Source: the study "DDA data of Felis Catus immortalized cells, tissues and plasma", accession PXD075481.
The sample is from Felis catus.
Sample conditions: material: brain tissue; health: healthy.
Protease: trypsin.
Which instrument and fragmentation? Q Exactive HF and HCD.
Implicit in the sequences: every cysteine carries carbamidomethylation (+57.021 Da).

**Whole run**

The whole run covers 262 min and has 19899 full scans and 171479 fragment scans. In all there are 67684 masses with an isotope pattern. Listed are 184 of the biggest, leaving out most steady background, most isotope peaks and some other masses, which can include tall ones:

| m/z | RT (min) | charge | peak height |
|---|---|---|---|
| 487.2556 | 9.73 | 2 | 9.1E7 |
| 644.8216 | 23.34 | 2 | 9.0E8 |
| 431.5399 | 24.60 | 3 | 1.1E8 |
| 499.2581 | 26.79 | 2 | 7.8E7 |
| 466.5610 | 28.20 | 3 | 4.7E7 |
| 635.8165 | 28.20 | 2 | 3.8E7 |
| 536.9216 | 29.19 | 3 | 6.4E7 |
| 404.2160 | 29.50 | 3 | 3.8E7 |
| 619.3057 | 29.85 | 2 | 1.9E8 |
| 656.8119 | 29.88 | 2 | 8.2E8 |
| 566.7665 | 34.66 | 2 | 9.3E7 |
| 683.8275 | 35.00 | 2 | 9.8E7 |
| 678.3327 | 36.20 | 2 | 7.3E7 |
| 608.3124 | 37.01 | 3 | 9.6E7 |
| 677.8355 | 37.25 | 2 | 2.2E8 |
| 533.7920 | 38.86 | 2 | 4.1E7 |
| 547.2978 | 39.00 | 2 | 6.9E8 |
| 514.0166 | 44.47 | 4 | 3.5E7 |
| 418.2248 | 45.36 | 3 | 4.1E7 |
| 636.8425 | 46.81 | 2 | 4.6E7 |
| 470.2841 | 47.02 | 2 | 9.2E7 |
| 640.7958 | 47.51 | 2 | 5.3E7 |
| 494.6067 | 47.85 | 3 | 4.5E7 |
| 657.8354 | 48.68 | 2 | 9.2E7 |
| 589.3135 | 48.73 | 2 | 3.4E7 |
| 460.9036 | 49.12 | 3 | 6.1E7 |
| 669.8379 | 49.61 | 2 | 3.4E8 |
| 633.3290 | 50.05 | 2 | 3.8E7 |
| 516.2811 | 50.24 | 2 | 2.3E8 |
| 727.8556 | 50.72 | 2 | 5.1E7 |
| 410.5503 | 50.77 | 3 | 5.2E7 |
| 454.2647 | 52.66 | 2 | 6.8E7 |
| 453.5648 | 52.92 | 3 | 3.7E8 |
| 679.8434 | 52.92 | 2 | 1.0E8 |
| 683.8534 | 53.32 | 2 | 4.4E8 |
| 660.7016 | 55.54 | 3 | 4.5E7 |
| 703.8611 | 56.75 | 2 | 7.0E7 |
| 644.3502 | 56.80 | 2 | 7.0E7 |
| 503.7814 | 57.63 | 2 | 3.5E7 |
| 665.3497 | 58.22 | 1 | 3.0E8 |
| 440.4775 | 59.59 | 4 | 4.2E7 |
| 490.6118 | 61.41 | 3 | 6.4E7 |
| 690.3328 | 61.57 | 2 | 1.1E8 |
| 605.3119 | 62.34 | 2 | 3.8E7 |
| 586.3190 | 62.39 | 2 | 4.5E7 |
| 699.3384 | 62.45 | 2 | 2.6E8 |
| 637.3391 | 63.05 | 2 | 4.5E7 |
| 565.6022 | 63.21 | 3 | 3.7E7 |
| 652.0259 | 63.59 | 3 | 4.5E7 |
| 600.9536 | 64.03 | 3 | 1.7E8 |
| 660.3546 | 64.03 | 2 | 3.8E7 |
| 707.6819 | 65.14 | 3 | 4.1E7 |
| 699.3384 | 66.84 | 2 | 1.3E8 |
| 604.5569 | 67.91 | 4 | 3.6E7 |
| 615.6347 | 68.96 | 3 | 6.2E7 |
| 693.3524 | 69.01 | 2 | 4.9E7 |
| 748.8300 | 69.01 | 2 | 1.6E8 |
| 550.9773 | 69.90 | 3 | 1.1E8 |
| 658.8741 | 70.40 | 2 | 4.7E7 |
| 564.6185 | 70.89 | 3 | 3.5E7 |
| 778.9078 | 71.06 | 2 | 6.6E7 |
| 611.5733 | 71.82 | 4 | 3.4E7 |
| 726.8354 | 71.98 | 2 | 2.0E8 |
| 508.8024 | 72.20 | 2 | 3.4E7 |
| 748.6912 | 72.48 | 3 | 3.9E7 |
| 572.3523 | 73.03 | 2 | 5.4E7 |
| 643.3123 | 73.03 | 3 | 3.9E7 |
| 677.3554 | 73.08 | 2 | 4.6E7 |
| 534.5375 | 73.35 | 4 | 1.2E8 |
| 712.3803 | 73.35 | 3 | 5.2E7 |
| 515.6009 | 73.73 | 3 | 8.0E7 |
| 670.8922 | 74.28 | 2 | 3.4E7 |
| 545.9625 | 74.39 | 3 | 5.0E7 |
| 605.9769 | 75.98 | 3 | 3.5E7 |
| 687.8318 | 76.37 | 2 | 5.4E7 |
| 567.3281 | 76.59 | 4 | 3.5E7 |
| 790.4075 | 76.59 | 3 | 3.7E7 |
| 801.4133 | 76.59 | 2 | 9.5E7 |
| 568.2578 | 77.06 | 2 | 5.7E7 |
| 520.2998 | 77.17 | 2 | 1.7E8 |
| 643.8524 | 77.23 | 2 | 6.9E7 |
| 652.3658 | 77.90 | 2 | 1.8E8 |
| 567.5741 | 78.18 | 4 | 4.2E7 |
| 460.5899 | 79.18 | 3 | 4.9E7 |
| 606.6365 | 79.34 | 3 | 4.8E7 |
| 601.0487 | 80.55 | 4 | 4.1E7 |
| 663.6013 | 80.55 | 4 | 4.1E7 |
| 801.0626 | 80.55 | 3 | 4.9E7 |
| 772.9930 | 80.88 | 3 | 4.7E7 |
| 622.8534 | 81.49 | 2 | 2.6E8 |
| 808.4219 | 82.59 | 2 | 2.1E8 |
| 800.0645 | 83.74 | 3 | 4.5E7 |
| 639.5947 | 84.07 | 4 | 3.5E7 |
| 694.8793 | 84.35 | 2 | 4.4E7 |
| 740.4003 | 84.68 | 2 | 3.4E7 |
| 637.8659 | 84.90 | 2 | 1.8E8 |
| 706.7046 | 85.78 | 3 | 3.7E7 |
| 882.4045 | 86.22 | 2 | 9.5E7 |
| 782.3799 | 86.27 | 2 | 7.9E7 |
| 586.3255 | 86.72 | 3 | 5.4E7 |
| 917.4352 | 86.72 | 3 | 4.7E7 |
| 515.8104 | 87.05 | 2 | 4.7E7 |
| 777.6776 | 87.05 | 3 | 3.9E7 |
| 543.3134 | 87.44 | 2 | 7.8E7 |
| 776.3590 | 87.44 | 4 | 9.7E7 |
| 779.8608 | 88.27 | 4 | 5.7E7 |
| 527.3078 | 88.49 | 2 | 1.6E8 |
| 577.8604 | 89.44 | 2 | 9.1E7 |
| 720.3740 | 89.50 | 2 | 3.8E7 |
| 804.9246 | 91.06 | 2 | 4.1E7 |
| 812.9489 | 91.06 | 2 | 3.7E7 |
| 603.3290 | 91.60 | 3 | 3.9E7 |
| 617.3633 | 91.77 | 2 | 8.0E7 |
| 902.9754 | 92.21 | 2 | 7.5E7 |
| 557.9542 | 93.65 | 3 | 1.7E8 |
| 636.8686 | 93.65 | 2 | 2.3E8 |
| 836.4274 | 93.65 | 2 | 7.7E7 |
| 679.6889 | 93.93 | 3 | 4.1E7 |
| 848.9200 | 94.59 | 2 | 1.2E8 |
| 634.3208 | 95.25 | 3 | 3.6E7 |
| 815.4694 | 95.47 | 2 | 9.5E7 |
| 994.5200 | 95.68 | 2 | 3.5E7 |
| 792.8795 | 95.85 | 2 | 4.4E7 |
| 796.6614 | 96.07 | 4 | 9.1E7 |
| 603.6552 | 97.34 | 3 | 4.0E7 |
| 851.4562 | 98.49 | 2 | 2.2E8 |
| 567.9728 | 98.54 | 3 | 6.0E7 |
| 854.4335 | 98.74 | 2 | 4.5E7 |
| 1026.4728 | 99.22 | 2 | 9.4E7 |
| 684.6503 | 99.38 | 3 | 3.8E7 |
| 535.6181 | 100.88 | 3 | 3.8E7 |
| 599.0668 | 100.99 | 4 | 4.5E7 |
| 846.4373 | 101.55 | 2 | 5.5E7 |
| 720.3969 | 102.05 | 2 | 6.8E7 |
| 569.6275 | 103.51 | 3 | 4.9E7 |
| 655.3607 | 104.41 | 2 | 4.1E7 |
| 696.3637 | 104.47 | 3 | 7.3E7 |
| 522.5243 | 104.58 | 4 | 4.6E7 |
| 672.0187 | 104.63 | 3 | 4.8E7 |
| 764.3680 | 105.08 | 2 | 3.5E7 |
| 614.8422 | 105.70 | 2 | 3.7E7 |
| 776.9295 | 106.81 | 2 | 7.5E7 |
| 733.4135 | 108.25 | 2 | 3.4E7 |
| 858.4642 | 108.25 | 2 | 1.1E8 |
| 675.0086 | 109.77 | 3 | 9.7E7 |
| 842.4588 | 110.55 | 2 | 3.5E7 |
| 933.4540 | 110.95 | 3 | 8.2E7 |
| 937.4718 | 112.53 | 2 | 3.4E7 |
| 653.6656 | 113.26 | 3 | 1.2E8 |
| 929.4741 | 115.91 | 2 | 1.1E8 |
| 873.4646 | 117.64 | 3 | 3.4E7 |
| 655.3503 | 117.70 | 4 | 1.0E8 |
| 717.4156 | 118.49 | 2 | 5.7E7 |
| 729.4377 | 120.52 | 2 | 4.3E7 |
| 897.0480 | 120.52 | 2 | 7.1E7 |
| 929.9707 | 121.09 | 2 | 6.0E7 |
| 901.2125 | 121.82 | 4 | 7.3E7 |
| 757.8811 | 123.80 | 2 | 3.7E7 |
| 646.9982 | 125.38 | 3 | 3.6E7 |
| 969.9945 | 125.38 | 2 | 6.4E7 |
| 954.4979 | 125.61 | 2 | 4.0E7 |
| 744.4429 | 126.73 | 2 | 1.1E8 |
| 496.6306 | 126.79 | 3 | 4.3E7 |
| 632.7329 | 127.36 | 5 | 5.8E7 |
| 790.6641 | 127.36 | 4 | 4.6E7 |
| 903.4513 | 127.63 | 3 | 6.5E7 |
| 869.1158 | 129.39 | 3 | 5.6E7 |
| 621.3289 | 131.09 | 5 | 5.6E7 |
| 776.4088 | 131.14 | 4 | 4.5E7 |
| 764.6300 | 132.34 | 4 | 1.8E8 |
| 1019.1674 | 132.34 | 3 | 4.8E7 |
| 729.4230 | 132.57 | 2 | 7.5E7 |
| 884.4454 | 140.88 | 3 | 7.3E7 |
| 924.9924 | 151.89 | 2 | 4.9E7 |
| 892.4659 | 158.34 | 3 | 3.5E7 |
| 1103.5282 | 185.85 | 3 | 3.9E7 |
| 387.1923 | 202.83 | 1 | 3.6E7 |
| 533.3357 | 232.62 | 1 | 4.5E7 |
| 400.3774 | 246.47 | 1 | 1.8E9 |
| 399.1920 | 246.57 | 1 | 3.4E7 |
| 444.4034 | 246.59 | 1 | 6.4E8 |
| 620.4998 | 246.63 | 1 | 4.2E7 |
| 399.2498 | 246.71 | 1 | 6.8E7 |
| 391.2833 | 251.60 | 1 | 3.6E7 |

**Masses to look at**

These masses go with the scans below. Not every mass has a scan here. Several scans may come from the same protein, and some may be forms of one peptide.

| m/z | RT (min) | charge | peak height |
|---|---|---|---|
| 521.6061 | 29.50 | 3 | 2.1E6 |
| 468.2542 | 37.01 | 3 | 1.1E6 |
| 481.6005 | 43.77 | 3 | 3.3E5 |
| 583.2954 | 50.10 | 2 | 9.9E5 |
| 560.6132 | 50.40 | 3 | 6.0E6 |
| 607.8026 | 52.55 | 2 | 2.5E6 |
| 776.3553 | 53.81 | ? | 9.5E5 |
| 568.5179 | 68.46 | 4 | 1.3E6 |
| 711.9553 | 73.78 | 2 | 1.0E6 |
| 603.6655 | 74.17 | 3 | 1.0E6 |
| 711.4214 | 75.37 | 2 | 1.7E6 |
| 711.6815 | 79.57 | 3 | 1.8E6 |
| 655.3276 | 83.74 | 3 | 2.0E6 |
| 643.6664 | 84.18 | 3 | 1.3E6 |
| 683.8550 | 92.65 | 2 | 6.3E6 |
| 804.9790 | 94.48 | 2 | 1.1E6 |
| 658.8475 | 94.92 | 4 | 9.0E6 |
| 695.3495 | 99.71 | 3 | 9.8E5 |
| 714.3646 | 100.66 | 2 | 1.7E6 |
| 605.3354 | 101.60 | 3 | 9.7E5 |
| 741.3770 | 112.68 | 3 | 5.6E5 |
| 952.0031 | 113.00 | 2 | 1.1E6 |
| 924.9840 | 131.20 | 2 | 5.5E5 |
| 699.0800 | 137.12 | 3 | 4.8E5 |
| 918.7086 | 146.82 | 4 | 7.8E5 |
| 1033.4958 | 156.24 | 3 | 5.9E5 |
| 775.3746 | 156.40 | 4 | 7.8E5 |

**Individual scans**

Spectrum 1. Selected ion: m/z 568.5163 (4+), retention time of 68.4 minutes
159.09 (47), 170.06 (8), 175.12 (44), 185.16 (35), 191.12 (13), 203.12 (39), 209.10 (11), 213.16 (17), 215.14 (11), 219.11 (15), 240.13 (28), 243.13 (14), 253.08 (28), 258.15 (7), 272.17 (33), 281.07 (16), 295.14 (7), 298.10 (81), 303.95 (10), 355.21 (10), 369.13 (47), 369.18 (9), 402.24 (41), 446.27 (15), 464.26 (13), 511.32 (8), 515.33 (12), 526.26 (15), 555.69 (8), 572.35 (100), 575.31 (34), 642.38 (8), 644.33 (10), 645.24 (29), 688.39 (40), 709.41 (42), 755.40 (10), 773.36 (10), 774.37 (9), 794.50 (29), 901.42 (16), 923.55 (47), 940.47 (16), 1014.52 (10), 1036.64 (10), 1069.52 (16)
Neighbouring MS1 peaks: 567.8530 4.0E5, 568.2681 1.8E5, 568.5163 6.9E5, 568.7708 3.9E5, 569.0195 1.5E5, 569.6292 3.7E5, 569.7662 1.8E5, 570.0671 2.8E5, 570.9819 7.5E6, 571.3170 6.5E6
Fragment matches: 175.12 y1 +R; 402.24 y4 +GGI; 515.33 y5 +I; 572.35 y6 +G; 709.41 y7 +H; 355.21 y7++; 940.47 y9 +CA; 1069.52 y10 +E; 298.10 b2 +CH; 369.13 b3 +A; 645.24 b5 +FE; 526.26 y10-H2O++; 191.12 int AF-CO; 209.10 int HA; 215.14 int IE-CO; 219.11 int AF; 240.13 int EK-H2O; 243.13 int IE; 258.15 int EK; 159.09 immonium W
Suggested sequence: CHAFEKEWIECAHGIGGIR via the M+1 peak
Confidence in the match: high, 99%

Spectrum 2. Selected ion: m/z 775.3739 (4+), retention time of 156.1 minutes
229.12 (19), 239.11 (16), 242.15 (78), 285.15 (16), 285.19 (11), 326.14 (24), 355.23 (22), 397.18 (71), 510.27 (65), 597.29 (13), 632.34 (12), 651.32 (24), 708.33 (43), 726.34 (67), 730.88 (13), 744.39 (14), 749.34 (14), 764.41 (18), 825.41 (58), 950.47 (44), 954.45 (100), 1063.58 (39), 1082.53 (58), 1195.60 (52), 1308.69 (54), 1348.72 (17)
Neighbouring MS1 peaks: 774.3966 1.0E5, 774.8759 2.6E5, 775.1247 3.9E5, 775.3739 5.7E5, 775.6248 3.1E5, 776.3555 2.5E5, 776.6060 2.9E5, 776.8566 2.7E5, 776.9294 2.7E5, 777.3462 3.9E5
Fragment matches: 651.32 y6; 764.41 y7 +L; 950.47 y8 +W; 1063.58 y9 +L; 326.14 b3 +STH; 397.18 b4 +A; 510.27 b5 +L; 597.29 b6 +S; 726.34 b7 +E; 825.41 b8 +V; 954.45 b9 +E; 730.88 y13-H2O++; 708.33 b7-H2O; 229.12 int EV; 239.11 int TH; 285.15 int NAV
Suggested sequence: STHALSEVEVESDSFMNAVLWLHTHLGS via the M+2 peak
Confidence in the match: medium, 75%
Alternative assignments: STHALSEVEVESDSFMN[Deamidated]AVLWLHTHLGS via the M+1 peak [very low, 15%]

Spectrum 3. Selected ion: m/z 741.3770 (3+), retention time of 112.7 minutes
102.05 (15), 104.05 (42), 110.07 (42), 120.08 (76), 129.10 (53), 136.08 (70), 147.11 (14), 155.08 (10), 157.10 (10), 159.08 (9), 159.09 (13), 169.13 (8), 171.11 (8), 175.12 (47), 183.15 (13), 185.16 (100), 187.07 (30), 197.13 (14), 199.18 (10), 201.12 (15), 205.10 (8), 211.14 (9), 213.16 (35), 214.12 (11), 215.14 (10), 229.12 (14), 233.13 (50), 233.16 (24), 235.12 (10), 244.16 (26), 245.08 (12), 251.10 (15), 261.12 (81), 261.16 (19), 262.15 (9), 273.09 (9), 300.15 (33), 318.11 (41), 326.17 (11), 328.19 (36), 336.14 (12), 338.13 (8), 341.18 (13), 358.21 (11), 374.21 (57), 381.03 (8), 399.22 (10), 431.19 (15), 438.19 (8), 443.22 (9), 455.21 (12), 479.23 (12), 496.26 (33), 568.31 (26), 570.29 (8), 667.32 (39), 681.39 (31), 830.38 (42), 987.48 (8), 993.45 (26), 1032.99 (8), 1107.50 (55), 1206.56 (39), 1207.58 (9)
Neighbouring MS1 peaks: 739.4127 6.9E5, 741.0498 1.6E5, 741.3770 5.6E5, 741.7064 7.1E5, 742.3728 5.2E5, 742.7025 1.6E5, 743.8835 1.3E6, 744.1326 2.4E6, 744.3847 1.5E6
Fragment matches: 175.12 y1 +R; 262.15 y2 +S; 496.26 y4 +PH; 667.32 y6 +GN; 830.38 y7 +Y; 993.45 y8 +Y; 1107.50 y9 +N; 1206.56 y10 +V; 213.16 b2 +VL; 328.19 b3 +D; 399.22 b4 +A; 479.23 y4-NH3; 185.16 a2; 159.08 int DA-CO; 183.15 int LP-CO; 187.07 int DA; 201.12 int LD-CO; 211.14 int LP; 214.12 int VN; 229.12 int LD; 233.13 int PY-CO; 235.12 int PH; 261.12 int PY; 300.15 int LDA; 318.11 int DAM; 374.21 int LPY; 431.19 int LDAM; 104.05 immonium M; 110.07 immonium H; 136.08 immonium Y
Suggested sequence: VLDAMLPYLVNYYGNPHSR
Confidence in the match: high, 99%

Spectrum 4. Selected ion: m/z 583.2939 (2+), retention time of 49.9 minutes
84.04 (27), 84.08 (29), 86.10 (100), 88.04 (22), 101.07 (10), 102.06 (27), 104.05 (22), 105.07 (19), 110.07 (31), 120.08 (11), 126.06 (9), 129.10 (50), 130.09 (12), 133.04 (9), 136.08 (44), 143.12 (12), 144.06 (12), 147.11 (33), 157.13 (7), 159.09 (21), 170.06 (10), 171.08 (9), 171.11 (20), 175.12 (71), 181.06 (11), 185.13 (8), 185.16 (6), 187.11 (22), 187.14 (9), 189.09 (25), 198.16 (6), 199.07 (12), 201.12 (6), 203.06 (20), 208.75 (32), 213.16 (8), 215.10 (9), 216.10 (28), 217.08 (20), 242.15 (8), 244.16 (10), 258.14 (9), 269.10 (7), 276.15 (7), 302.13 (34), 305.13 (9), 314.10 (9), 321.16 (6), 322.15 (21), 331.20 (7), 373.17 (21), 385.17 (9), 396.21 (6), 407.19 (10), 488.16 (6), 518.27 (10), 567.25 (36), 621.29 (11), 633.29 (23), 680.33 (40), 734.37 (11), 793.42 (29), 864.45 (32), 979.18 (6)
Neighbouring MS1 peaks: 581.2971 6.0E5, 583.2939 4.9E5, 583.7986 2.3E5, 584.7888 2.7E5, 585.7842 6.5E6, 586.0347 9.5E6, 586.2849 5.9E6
Fragment matches: 175.12 y1 +R; 567.25 y4 +YND; 680.33 y5 +L; 793.42 y6 +L; 864.45 y7 +A; 203.06 b2 +SD; 302.13 b3 +V; 373.17 b4 +A; 86.10 immonium L/I; 88.04 immonium D; 136.08 immonium Y
Suggested sequence: SDVALLYNDR
Confidence in the match: high, 99%

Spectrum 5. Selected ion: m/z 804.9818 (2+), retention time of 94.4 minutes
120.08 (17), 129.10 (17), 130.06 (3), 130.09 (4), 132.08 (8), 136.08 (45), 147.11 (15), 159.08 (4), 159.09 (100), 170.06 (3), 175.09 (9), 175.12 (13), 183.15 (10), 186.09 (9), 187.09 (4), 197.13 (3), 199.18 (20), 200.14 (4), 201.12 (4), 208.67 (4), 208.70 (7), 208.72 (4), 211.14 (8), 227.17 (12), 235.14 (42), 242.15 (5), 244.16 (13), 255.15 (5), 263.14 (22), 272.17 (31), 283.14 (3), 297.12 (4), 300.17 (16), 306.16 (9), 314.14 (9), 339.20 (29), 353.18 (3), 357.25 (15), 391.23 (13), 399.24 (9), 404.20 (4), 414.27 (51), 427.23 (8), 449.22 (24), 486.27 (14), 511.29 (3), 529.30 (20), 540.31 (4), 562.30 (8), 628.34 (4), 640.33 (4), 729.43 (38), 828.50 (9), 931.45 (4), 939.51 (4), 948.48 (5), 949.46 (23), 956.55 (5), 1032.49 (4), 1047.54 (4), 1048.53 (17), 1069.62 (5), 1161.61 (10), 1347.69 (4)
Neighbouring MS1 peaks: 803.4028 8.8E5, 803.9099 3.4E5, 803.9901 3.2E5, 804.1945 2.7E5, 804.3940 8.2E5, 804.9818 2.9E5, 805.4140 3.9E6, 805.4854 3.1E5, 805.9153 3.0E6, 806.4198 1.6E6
Fragment matches: 147.11 y1 +K; 244.16 y2 +P; 391.23 y3 +F; 729.43 y6 +PIQ; 828.50 y7 +V; 956.55 y8 +Q; 1069.62 y9 +I; 227.17 b2 +LL; 540.31 b5 +GQQ; 129.10 y1-H2O; 130.09 y1-NH3; 939.51 y8-NH3; 199.18 a2; 120.08 immonium F
Suggested sequence: LLGQQIQVPIQFPK
Confidence in the match: high, 99%

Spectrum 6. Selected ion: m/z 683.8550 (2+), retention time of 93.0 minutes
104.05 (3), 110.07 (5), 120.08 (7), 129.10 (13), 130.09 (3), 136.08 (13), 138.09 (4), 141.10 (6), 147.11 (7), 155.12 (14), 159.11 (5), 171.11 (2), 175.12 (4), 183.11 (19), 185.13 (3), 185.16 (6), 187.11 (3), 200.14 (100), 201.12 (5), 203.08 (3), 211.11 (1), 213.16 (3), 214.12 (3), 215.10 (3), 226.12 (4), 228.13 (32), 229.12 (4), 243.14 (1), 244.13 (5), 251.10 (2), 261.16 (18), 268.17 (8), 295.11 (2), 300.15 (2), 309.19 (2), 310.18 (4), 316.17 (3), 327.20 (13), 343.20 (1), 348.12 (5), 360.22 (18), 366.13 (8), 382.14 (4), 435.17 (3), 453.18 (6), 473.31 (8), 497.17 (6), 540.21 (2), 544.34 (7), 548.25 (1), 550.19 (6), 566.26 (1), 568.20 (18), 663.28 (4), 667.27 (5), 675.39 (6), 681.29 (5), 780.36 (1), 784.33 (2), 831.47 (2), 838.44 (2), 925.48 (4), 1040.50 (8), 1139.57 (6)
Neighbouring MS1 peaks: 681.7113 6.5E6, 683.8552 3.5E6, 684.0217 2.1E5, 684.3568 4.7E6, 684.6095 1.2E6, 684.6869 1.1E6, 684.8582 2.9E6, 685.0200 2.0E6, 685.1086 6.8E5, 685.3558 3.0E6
Fragment matches: 147.11 y1 +K; 261.16 y2 +N; 360.22 y3 +V; 473.31 y4 +I; 544.34 y5 +A; 675.39 y6 +M; 838.44 y7 +Y; 925.48 y8 +S; 1040.50 y9 +D; 1139.57 y10 +V; 228.13 b2 +NL; 327.20 b3 +V; 129.10 y1-H2O; 130.09 y1-NH3; 243.14 y2-H2O; 244.13 y2-NH3; 343.20 y3-NH3; 211.11 b2-NH3; 309.19 b3-H2O; 310.18 b3-NH3; 200.14 a2; 185.13 int AI; 185.16 int LV-CO; 187.11 int VD-CO; 203.08 int MA; 213.16 int LV; 214.12 int VN; 215.10 int VD; 251.10 int SY; 295.11 int YM; 316.17 int MAI; 348.12 int DSY-H2O; 366.13 int DSY; 382.14 int SYM; 453.18 int SYMA; 497.17 int DSYM; 104.05 immonium M; 136.08 immonium Y
Suggested sequence: NLVDSYMAIVNK
Confidence in the match: high, 99%

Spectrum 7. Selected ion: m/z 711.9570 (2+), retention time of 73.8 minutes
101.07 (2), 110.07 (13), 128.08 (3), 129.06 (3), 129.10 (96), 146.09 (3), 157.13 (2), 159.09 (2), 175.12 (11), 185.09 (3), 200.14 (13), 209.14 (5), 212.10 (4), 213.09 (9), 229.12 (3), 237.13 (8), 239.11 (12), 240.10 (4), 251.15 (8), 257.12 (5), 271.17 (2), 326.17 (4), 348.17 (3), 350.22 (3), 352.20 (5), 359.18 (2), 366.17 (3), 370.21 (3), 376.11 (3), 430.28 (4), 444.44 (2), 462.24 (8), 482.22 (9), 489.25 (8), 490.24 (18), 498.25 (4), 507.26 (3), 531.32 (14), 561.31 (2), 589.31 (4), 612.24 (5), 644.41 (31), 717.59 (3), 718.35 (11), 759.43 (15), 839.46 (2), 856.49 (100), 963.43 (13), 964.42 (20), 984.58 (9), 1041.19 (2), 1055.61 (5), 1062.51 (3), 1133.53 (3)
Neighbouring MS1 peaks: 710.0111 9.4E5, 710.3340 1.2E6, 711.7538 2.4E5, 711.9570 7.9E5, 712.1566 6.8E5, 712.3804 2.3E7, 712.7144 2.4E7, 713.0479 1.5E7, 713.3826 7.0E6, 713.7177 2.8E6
Fragment matches: 175.12 y1 +R; 531.32 y5; 644.41 y6 +L
Suggested sequence: KVILDLPLVIGSR
Confidence in the match: fairly high, 85%
Alternative assignments: KVILLDPLVIGSR [very low, 5%]
Probably mixed in: QQIHVEMDVAKPDLTAALR, charge 3, m/z 712.38; its peaks: 257.12 b2; 370.21 b3; 430.28 y4; 507.26 b4; 856.49 y8; 984.58 y9

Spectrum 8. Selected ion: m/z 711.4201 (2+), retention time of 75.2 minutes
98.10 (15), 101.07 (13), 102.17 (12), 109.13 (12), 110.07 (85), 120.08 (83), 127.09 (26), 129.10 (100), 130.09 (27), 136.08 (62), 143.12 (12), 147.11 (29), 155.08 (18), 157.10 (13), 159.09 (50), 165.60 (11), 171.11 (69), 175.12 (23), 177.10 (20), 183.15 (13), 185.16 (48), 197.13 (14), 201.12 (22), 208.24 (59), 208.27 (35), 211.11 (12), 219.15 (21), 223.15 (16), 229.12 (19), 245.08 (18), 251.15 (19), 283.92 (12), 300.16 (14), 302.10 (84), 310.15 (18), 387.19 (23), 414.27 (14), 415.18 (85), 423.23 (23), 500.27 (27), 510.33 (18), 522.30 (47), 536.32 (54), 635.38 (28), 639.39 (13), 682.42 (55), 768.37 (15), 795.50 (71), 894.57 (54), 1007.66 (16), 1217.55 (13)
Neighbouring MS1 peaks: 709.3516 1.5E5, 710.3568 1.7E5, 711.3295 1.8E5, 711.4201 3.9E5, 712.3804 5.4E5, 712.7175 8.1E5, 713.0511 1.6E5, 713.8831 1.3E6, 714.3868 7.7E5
Fragment matches: 147.11 y1 +K; 510.33 y4 +HIL; 682.42 y6 +TA; 795.50 y7 +I; 894.57 y8 +V; 1007.66 y9 +I; 171.11 b2 +IG; 300.16 b3 +E; 415.18 b4 +D; 129.10 y1-H2O; 130.09 y1-NH3; 143.12 a2; 387.19 a4; 302.10 int GED; 310.15 int TAH; 423.23 int ITAH; 110.07 immonium H
Suggested sequence: IGEDIVITAHILK
Confidence in the match: high, 99%

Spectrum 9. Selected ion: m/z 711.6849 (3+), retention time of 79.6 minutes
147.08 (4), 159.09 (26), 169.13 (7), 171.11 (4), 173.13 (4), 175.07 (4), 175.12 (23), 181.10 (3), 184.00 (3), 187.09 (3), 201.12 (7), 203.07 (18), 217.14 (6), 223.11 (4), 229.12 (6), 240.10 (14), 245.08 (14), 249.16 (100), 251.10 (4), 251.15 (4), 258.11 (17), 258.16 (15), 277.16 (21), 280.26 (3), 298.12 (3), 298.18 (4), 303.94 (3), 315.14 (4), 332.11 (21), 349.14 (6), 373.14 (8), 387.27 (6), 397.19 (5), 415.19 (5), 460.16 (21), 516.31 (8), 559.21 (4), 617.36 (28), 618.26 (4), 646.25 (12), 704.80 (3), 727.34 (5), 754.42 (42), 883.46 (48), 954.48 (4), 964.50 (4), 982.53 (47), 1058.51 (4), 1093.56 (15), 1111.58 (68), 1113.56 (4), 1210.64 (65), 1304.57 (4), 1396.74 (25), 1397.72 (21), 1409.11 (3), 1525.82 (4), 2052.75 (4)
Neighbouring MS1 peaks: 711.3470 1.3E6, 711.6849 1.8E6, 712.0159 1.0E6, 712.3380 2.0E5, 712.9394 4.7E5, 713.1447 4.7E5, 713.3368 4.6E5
Fragment matches: 175.12 y1 +R; 387.27 y3 +VL; 516.31 y4 +E; 617.36 y5 +T; 754.42 y6 +H; 883.46 y7 +E; 982.53 y8 +V; 1111.58 y9 +E; 1210.64 y10 +V; 277.16 b2 +LY; 1093.56 y9-H2O; 249.16 a2; 175.07 int SD-CO; 201.12 int VE-CO; 203.07 int SD; 223.11 int YS-CO; 229.12 int VE; 240.10 int EQ-H2O; 245.08 int DE; 251.10 int YS; 258.11 int EQ; 315.14 int QW; 332.11 int SDE; 373.14 int DEQ; 460.16 int SDEQ; 559.21 int DEQW; 159.09 immonium W
Suggested sequence: LYSDEQWVEVEHTEVLR via the M+1 peak
Confidence in the match: high, 98%

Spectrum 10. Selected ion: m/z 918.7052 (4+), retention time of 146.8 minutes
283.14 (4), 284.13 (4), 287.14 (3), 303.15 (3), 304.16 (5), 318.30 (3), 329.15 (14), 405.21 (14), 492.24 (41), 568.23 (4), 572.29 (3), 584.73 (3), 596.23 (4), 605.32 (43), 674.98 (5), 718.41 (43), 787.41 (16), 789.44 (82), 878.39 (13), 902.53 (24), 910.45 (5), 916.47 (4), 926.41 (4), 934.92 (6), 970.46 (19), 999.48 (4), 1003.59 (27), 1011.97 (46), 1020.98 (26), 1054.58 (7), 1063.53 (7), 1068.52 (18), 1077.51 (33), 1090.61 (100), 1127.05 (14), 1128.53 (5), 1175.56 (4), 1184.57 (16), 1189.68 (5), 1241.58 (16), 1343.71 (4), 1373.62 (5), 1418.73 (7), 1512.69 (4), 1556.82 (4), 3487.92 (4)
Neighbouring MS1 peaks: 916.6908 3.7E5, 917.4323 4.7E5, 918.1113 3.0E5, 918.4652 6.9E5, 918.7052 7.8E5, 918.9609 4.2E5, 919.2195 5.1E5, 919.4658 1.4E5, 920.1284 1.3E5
Fragment matches: 304.16 y2 +ER; 405.21 y3 +T; 492.24 y4 +S; 605.32 y5 +I; 718.41 y6 +L; 789.44 y7 +A; 902.53 y8 +L; 1003.59 y9 +T; 1090.61 y10 +S; 1189.68 y11 +V; 1418.73 y13 +DN; 596.23 b5; 1373.62 b12; 878.39 b16++; 934.92 b17++ +I; 970.46 b18++ +A; 1020.98 b19++ +T; 1077.51 b20++ +L; 1127.05 b21++ +V; 1184.57 b22++ +D; 1241.58 b23++ +N; 287.14 y2-NH3; 926.41 b17-NH3++; 1011.97 b19-H2O++; 1068.52 b20-H2O++; 1175.56 b22-H2O++; 568.23 a5; 329.15 int VDN
Suggested sequence: VEDDHTNKYGTLHGGMIATLVDNVSTLALISTER via the M+1 peak
Confidence in the match: fairly high, 95%

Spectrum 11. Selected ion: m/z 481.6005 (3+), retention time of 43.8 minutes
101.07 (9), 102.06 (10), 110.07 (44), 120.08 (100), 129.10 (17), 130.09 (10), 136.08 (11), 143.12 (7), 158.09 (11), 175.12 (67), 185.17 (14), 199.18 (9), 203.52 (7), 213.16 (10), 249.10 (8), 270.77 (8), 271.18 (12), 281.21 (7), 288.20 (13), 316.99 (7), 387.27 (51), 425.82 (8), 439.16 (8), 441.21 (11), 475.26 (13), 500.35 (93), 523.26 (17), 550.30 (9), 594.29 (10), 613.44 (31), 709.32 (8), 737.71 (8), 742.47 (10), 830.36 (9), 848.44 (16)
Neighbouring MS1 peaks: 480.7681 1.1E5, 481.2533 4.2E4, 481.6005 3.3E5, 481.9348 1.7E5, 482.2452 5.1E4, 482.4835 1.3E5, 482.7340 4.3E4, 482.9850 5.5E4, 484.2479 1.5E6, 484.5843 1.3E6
Fragment matches: 175.12 y1 +R; 288.20 y2 +I; 387.27 y3 +V; 500.35 y4 +L; 613.44 y5 +I; 742.47 y6 +E; 550.30 y9++ +NQD; 830.36 b8; 158.09 y1-NH3; 271.18 y2-NH3; 441.21 b5-NH3; 185.17 int LV-CO; 213.16 int LV; 101.07 immonium Q; 102.06 immonium E
Suggested sequence: KASGNQDEILVIR
Confidence in the match: high, 99%

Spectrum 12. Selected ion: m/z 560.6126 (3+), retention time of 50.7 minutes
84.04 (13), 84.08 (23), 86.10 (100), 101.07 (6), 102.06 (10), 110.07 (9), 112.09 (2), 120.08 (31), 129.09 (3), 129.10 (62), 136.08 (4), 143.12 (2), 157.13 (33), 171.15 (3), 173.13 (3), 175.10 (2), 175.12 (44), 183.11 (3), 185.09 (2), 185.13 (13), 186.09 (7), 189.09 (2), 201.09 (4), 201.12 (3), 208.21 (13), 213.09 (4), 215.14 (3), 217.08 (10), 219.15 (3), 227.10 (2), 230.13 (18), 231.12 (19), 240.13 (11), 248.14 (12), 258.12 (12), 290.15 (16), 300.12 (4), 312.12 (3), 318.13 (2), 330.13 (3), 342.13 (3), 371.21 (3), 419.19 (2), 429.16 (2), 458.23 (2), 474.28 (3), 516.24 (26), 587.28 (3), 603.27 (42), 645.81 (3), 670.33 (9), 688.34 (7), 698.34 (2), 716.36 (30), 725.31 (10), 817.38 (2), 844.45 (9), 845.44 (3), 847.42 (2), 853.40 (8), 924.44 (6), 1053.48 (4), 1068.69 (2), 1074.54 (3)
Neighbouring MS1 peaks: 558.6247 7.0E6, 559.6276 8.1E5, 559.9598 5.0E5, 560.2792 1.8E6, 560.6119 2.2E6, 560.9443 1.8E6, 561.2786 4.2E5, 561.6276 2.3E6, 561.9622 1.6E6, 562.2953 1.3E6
Fragment matches: 175.12 y1 +R; 290.15 y2 +D; 419.19 y3 +E; 516.24 y4 +P; 603.27 y5 +S; 716.36 y6 +L; 844.45 y7 +K; 1074.54 y9 +TE; 645.81 y11++ +SE; 258.12 b2-H2O; 371.21 b3-H2O; 587.28 b5-H2O; 817.38 b7-H2O; 101.07 a1; 248.14 a2; 173.13 int LS-CO; 183.11 int LS-H2O; 185.09 int SP; 189.09 int SE-CO; 201.12 int LS; 217.08 int SE; 227.10 int PE; 300.12 int SET-H2O; 318.13 int SET; 342.13 int PED; 429.16 int SPED; 84.04 immonium E-H2O; 84.08 immonium K-NH3; 86.10 immonium L/I; 102.06 immonium E; 112.09 immonium R-NH3; 120.08 immonium F
Suggested sequence: QFLSETEKLSPEDR via the M+1 peak
Confidence in the match: fairly high, 90%

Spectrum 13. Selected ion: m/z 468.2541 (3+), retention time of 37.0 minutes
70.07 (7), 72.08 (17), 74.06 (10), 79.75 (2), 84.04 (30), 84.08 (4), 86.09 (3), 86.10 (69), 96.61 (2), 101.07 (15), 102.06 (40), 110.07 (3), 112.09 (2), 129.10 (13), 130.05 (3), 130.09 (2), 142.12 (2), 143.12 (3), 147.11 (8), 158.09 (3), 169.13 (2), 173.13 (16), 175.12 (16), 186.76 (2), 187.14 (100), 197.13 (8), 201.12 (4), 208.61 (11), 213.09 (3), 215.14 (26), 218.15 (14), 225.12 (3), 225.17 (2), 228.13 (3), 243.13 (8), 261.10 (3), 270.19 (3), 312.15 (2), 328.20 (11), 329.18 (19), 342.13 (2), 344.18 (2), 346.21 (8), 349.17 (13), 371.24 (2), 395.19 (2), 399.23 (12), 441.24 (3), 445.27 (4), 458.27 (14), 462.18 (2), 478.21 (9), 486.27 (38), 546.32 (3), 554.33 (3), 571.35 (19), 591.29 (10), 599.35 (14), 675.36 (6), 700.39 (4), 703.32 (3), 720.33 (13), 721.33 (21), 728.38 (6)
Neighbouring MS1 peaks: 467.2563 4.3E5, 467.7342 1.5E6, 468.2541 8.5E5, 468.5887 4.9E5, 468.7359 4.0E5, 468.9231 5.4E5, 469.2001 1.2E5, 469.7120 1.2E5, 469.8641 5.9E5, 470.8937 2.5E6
Fragment matches: 147.11 y1 +K; 74.06 y1++; 218.15 y2 +A; 346.21 y3 +Q; 445.27 y4 +V; 546.32 y5 +T; 675.36 y6 +E; 270.19 b2 +RL; 399.23 b3 +E; 486.27 b4 +S; 599.35 b5 +L; 728.38 b6 +E; 129.10 y1-H2O; 130.09 y1-NH3; 201.12 y2-NH3; 328.20 y3-H2O; 329.18 y3-NH3; 371.24 a3; 458.27 a4; 571.35 a5; 700.39 a6; 72.08 immonium V; 84.04 immonium E-H2O; 84.08 immonium K-NH3; 86.10 immonium L/I; 101.07 immonium Q; 102.06 immonium E; 112.09 immonium R-NH3
Suggested sequence: RLESLEETVQAK
Confidence in the match: high, 99%

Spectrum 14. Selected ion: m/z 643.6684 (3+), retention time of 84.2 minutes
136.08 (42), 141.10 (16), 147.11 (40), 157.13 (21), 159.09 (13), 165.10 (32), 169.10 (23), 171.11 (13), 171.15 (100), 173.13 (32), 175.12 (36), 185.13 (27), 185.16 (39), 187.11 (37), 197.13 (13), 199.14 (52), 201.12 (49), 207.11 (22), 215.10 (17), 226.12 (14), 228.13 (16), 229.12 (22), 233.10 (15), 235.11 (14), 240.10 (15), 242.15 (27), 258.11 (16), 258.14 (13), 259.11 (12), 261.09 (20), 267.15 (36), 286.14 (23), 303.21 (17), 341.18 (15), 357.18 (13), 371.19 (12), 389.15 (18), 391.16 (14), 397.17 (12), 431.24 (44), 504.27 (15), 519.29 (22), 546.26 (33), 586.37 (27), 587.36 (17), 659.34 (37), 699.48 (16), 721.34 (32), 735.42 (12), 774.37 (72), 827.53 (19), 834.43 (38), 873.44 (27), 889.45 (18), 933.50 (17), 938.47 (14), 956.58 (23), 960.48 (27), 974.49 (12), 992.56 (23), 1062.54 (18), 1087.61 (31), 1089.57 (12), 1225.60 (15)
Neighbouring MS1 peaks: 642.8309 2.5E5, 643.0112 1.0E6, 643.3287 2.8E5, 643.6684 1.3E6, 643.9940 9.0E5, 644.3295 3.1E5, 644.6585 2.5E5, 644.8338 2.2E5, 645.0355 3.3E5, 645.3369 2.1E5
Fragment matches: 175.12 y1 +R; 431.24 y3 +QQ; 546.26 y4 +D; 659.34 y5 +L; 774.37 y6 +D; 873.44 y7 +V; 974.49 y8 +T; 242.15 b2 +LQ
Suggested sequence: LQQELDDLTVDLDQQR
Confidence in the match: fairly high, 90%

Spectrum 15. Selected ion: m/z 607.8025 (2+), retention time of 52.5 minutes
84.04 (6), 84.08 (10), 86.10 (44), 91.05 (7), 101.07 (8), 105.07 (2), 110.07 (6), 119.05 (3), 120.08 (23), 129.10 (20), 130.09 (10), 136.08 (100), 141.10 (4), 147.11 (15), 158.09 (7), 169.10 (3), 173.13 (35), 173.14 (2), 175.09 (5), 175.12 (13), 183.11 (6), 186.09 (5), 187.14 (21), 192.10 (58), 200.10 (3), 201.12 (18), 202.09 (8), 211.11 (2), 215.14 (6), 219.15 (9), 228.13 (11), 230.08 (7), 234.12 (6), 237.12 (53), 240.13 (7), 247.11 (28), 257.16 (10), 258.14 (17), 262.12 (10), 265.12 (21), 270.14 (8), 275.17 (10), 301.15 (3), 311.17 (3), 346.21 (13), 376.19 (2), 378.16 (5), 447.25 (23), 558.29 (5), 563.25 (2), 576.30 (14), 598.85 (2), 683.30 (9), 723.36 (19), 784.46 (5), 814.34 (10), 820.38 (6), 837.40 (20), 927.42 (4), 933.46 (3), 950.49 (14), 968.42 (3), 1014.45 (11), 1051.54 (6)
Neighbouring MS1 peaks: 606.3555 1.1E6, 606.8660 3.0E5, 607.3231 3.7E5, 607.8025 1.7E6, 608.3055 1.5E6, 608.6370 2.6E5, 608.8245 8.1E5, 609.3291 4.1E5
Fragment matches: 147.11 y1 +K; 275.17 y2 +Q; 346.21 y3 +A; 447.25 y4 +T; 576.30 y5 +E; 723.36 y6 +F; 837.40 y7 +N; 950.49 y8 +L; 1051.54 y9 +T; 265.12 b2 +YT; 129.10 y1-H2O; 130.09 y1-NH3; 257.16 y2-H2O; 258.14 y2-NH3; 558.29 y5-H2O; 820.38 y7-NH3; 933.46 y8-NH3; 247.11 b2-H2O; 237.12 a2; 187.14 int TL-CO; 200.10 int AQ; 215.14 int TL; 228.13 int LN; 234.12 int NF-CO; 262.12 int NF; 301.15 int TAQ; 378.16 int FET; 84.04 immonium E-H2O; 84.08 immonium K-NH3; 86.10 immonium L/I; 101.07 immonium Q; 120.08 immonium F; 136.08 immonium Y
Suggested sequence: YTLNFETAQK
Confidence in the match: high, 99%

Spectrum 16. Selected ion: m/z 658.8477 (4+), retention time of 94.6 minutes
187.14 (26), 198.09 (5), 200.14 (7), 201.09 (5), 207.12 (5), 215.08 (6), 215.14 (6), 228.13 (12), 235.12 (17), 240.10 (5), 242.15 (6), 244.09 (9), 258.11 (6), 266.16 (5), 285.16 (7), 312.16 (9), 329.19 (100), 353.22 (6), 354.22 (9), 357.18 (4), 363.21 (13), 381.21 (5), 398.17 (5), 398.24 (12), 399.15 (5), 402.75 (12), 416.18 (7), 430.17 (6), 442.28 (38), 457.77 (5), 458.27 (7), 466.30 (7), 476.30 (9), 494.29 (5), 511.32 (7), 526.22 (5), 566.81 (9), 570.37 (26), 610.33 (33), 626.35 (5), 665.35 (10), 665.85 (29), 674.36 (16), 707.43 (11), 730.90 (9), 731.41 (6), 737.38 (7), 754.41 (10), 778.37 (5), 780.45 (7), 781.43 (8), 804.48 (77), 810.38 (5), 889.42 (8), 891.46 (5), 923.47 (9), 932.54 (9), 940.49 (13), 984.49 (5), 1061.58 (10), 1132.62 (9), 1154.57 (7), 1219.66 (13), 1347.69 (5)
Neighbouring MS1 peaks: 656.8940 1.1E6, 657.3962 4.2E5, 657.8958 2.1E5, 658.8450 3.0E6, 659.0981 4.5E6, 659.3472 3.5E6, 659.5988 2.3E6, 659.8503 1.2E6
Fragment matches: 329.19 y3 +PGR; 442.28 y4 +I; 570.37 y5 +K; 707.43 y6 +H; 354.22 y6++; 804.48 y7 +P; 402.75 y7++; 932.54 y8 +Q; 1061.58 y9 +E; 1132.62 y10 +A; 566.81 y10++; 1219.66 y11 +S; 610.33 y11++; 674.36 y12++ +Q; 730.90 y13++ +I; 781.43 y14++ +T; 398.24 b4; 511.32 b5 +L; 626.35 b6 +D; 754.41 b7 +Q; 940.49 b8 +W; 312.16 y3-NH3; 665.35 y12-H2O++; 665.85 y12-NH3++; 381.21 b4-NH3; 494.29 b5-NH3; 737.38 b7-NH3; 923.47 b8-NH3; 1154.57 b10-H2O; 187.14 int TI-CO; 200.14 int LN-CO; 201.09 int AE; 207.12 int PH-CO; 215.14 int TI; 228.13 int LN; 235.12 int PH; 240.10 int EQ-H2O; 242.15 int IQ; 244.09 int DQ; 258.11 int EQ; 266.16 int HK; 285.16 int GLN; 357.18 int LDQ; 363.21 int PHK; 416.18 int QSAE; 430.17 int DQW; 476.30 int PHKI
Suggested sequence: LGLNLDQWMTIQSAEQPHKIPGR
Confidence in the match: high, 99%

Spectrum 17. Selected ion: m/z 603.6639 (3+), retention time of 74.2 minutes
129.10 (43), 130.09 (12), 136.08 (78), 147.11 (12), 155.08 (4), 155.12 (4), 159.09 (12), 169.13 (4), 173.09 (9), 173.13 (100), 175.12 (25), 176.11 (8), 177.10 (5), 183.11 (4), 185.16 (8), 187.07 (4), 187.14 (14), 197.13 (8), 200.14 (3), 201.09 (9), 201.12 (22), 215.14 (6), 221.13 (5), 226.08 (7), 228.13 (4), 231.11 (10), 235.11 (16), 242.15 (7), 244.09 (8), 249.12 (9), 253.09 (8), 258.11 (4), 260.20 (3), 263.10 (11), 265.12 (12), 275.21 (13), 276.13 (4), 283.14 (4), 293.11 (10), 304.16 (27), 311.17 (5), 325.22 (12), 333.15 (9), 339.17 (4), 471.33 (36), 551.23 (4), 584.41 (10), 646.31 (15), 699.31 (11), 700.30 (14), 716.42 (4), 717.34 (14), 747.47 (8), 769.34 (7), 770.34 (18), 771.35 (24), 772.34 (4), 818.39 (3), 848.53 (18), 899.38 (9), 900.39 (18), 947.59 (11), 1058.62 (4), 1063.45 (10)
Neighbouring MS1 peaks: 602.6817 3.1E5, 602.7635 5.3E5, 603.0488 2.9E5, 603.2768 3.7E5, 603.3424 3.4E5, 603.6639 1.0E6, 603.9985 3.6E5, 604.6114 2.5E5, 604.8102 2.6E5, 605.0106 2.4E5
Fragment matches: 147.11 y1 +K; 275.21 y2 +K; 471.33 y4 +PV; 584.41 y5 +L; 747.47 y6 +Y; 848.53 y7 +T; 947.59 y8 +V; 201.12 b2 +SL; 129.10 y1-H2O; 130.09 y1-NH3; 1058.62 y9-NH3; 183.11 b2-H2O; 173.13 a2; 258.11 int AEG; 325.22 int PVK; 333.15 int GFQ; 136.08 immonium Y
Suggested sequence: SLEAEGFQVTYLPVKK
Confidence in the match: high, 99%

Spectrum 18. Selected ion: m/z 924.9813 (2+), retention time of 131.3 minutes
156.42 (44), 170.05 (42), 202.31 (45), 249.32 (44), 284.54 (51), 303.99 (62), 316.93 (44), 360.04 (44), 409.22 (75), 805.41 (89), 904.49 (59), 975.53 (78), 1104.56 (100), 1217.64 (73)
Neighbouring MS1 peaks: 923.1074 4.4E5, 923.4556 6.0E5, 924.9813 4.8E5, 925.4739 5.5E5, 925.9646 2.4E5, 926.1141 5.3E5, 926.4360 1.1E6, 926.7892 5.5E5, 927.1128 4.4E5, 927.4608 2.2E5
Fragment matches: 409.22 y3 +SFR; 805.41 y7; 904.49 y8 +V; 975.53 y9 +A; 1104.56 y10 +E; 1217.64 y11 +L
Suggested sequence: QGFGELLEAVPLADSFR
Confidence in the match: fairly high, 90%

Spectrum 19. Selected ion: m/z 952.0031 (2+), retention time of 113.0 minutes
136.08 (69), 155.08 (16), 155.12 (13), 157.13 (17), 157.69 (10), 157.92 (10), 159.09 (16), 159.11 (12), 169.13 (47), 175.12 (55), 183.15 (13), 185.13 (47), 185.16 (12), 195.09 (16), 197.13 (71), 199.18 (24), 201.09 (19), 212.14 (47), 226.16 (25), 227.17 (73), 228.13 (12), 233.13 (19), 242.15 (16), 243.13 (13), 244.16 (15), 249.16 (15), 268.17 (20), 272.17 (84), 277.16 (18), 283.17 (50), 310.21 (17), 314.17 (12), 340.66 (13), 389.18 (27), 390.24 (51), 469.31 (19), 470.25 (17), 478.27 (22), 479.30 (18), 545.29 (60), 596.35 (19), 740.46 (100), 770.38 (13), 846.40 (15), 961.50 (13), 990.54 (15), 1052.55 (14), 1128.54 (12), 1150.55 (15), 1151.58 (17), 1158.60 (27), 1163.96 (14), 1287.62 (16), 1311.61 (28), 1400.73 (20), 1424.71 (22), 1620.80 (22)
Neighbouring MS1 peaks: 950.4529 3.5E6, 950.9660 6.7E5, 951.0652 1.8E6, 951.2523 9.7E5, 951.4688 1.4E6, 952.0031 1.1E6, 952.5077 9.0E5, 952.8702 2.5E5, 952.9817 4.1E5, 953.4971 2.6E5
Fragment matches: 175.12 y1 +R; 740.46 y6; 1158.60 y10; 1400.73 y12 +LE; 227.17 b2 +LL; 390.24 b3 +Y; 199.18 a2; 136.08 immonium Y
Suggested sequence: LLYLLESTDDPIIIER
Confidence in the match: fairly high, 90%

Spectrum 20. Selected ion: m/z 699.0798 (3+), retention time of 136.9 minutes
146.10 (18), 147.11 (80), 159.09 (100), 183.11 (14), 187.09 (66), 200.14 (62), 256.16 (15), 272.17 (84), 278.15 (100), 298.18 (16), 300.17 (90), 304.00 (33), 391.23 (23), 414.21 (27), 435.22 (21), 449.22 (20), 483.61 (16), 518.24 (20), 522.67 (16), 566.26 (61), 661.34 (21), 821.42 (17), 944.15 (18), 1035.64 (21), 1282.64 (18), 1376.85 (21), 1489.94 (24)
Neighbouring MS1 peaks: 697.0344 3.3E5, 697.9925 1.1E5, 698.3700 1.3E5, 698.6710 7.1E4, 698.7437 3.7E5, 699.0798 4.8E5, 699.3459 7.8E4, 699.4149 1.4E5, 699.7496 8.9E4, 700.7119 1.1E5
Fragment matches: 147.11 y1 +K; 278.15 y2 +M; 391.23 y3 +I; 300.17 b2 +LW; 414.21 b3 +N; 272.17 a2; 298.18 int PSL; 159.09 immonium W
Suggested sequence: LWNINLQLRPSLIAAIMK via the M+1 peak
Confidence in the match: medium, 75%
Alternative assignments: LWNIN[Deamidated]LQLRPSLIAAIMK [very low, 5%]

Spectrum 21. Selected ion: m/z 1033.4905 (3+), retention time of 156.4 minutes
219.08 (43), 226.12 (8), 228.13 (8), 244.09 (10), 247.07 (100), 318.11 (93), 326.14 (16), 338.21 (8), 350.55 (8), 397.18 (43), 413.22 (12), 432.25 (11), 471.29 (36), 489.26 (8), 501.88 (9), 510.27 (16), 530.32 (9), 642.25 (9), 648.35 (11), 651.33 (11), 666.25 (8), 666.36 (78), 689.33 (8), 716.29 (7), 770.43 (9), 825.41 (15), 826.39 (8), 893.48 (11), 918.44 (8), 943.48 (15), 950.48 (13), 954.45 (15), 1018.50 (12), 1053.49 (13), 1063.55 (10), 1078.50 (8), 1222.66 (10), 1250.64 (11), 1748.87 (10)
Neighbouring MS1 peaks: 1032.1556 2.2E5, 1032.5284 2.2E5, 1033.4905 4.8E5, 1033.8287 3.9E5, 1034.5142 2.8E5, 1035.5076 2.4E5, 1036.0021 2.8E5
Fragment matches: 413.22 y4; 651.33 y6 +HT; 950.48 y8 +WL; 326.14 b3 +STH; 397.18 b4 +A; 510.27 b5 +L; 825.41 b8 +SEV; 954.45 b9 +E; 318.11 int MN[Deamidated]A; 489.26 int LHTH
Suggested sequence: STHALSEVEVESDSFMN[Deamidated]AVLWLHTHLGS via the M+1 peak
Confidence in the match: low, 45%
Alternative assignments: STHALSEVEVESDSFMNAVLWLHTHLGS via the M+2 peak [low, 40%]

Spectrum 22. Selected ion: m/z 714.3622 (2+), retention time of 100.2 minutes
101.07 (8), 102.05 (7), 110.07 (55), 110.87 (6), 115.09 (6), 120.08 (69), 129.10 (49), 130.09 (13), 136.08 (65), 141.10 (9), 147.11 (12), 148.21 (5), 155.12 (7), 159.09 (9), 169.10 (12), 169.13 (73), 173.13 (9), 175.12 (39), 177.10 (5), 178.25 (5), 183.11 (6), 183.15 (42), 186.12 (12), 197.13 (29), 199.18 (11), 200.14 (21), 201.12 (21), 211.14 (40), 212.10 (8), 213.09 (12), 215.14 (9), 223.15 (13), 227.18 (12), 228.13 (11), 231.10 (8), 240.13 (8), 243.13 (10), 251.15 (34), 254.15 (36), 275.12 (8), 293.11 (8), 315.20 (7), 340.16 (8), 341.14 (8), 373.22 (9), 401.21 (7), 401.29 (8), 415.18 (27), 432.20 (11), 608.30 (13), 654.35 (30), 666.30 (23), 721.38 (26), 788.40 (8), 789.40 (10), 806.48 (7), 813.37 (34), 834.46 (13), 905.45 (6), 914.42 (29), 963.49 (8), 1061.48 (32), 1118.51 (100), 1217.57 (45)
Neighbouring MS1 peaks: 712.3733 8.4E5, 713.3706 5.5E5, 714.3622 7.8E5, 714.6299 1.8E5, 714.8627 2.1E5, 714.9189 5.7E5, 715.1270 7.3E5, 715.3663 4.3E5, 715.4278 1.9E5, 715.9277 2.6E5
Fragment matches: 175.12 y1 +R; 432.20 y3 +PC; 666.30 y5 +SF; 813.37 y6 +F; 914.42 y7 +T; 1061.48 y8 +F; 1118.51 y9 +G; 1217.57 y10 +V; 211.14 b2 +LP; 415.18 y3-NH3; 183.15 a2; 254.15 int PVG; 120.08 immonium F
Suggested sequence: LPVGFTFSFPCR
Confidence in the match: high, 99%

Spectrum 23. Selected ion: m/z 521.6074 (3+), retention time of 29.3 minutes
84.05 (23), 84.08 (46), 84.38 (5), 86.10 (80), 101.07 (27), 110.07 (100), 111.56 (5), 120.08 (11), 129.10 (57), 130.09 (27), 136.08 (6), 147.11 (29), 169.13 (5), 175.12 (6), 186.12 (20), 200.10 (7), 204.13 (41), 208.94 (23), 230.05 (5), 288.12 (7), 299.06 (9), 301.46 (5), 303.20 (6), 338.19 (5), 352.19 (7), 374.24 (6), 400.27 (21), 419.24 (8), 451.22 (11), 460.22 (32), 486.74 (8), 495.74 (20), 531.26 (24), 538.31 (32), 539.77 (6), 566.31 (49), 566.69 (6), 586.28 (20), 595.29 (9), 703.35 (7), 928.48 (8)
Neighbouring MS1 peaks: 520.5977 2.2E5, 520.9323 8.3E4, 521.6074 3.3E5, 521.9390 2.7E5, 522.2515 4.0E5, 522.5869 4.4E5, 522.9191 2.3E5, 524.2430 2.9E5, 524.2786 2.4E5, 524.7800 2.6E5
Fragment matches: 147.11 y1 +K; 204.13 y2 +G; 303.20 y3 +V; 374.24 y4 +A; 419.24 b3 +RVY; 566.31 b4 +F; 352.19 b5++ +H; 460.22 b7++ +TD; 495.74 b8++ +A; 531.26 b9++ +A; 595.29 b10++ +Q; 129.10 y1-H2O; 130.09 y1-NH3; 186.12 y2-H2O; 120.08 b2-NH3++; 451.22 b7-H2O++; 486.74 b8-H2O++; 586.28 b10-H2O++; 538.31 a4; 200.10 int AQ; 288.12 int TDA; 84.05 immonium Q-NH3; 84.08 immonium K-NH3; 101.07 immonium Q; 110.07 immonium H; 136.08 immonium Y
Suggested sequence: RVYFHTDAAQAVGK
Confidence in the match: high, 99%

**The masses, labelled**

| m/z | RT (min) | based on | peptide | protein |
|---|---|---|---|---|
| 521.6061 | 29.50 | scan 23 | RVYFHTDAAQAVGK | NFS1 |
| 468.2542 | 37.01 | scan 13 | RLESLEETVQAK | CORO1A |
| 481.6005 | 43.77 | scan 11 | KASGNQDEILVIR | DNM1 |
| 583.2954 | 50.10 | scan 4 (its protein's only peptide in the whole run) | SDVALLYNDR | PDE1A (rests on one peptide) |
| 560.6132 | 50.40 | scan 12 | QFLSETEKLSPEDR via the M+1 peak | UCHL1 |
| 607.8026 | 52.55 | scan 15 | YTLNFETAQK | VCAN |
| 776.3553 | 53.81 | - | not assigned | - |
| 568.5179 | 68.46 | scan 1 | CHAFEKEWIECAHGIGGIR via the M+1 peak | NDUFS5 |
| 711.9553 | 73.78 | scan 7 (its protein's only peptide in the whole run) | KVILDLPLVIGSR | TXNIP (rests on one peptide) |
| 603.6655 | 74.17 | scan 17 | SLEAEGFQVTYLPVKK | NFS1 |
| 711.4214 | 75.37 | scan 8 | IGEDIVITAHILK | ACOT13 |
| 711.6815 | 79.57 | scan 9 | LYSDEQWVEVEHTEVLR via the M+1 peak | CPNE6 |
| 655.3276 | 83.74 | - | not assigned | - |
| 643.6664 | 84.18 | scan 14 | LQQELDDLTVDLDQQR | MYH10 |
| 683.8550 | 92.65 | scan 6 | NLVDSYMAIVNK | DNM1 |
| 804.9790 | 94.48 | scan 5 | LLGQQIQVPIQFPK | GSTK1 |
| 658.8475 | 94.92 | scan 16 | LGLNLDQWMTIQSAEQPHKIPGR | NDUFS5 |
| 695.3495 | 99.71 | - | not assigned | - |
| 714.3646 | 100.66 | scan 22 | LPVGFTFSFPCR | HK1 |
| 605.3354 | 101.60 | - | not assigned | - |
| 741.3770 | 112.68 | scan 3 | VLDAMLPYLVNYYGNPHSR | NFS1 |
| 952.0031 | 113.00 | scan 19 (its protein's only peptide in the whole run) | LLYLLESTDDPIIIER | LYPLA2 (rests on one peptide) |
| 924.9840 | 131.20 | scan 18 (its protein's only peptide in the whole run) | QGFGELLEAVPLADSFR | APEX1 (rests on one peptide) |
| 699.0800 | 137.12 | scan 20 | LWNINLQLRPSLIAAIMK via the M+1 peak (uncertain) | GSTK1, if the peptide is right |
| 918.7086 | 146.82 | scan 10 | VEDDHTNKYGTLHGGMIATLVDNVSTLALISTER via the M+1 peak | ACOT13 |
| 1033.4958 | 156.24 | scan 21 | STHALSEVEVESDSFMN[Deamidated]AVLWLHTHLGS via the M+1 peak (uncertain) | RNF123 |
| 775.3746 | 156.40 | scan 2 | STHALSEVEVESDSFMNAVLWLHTHLGS via the M+2 peak (uncertain) | RNF123 |

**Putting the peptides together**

- Scans 1 and 16: 2 peptides of NADH dehydrogenase [ubiquinone] iron-sulfur protein 5 (NDUFS5, A0ABI8AEE7). These scans cover residues 82-123 of its 214 residues.
- Scans 3, 17 and 23: 3 peptides of cysteine desulfurase (NFS1, A0ABI7ZVE7). These scans cover residues 73-91, 165-180 and 226-239 of its 457 residues.
- Scans 6 and 11: 2 peptides of dynamin GTPase (DNM1, A0ABI8ADH2). These scans cover residues 510-522 and 664-675 of its 867 residues.
- Scans 8 and 10: 2 peptides of Thioesterase domain-containing protein (ACOT13, A0ABI7ZDU6). These scans cover residues 44-77 and 96-108 of its 145 residues.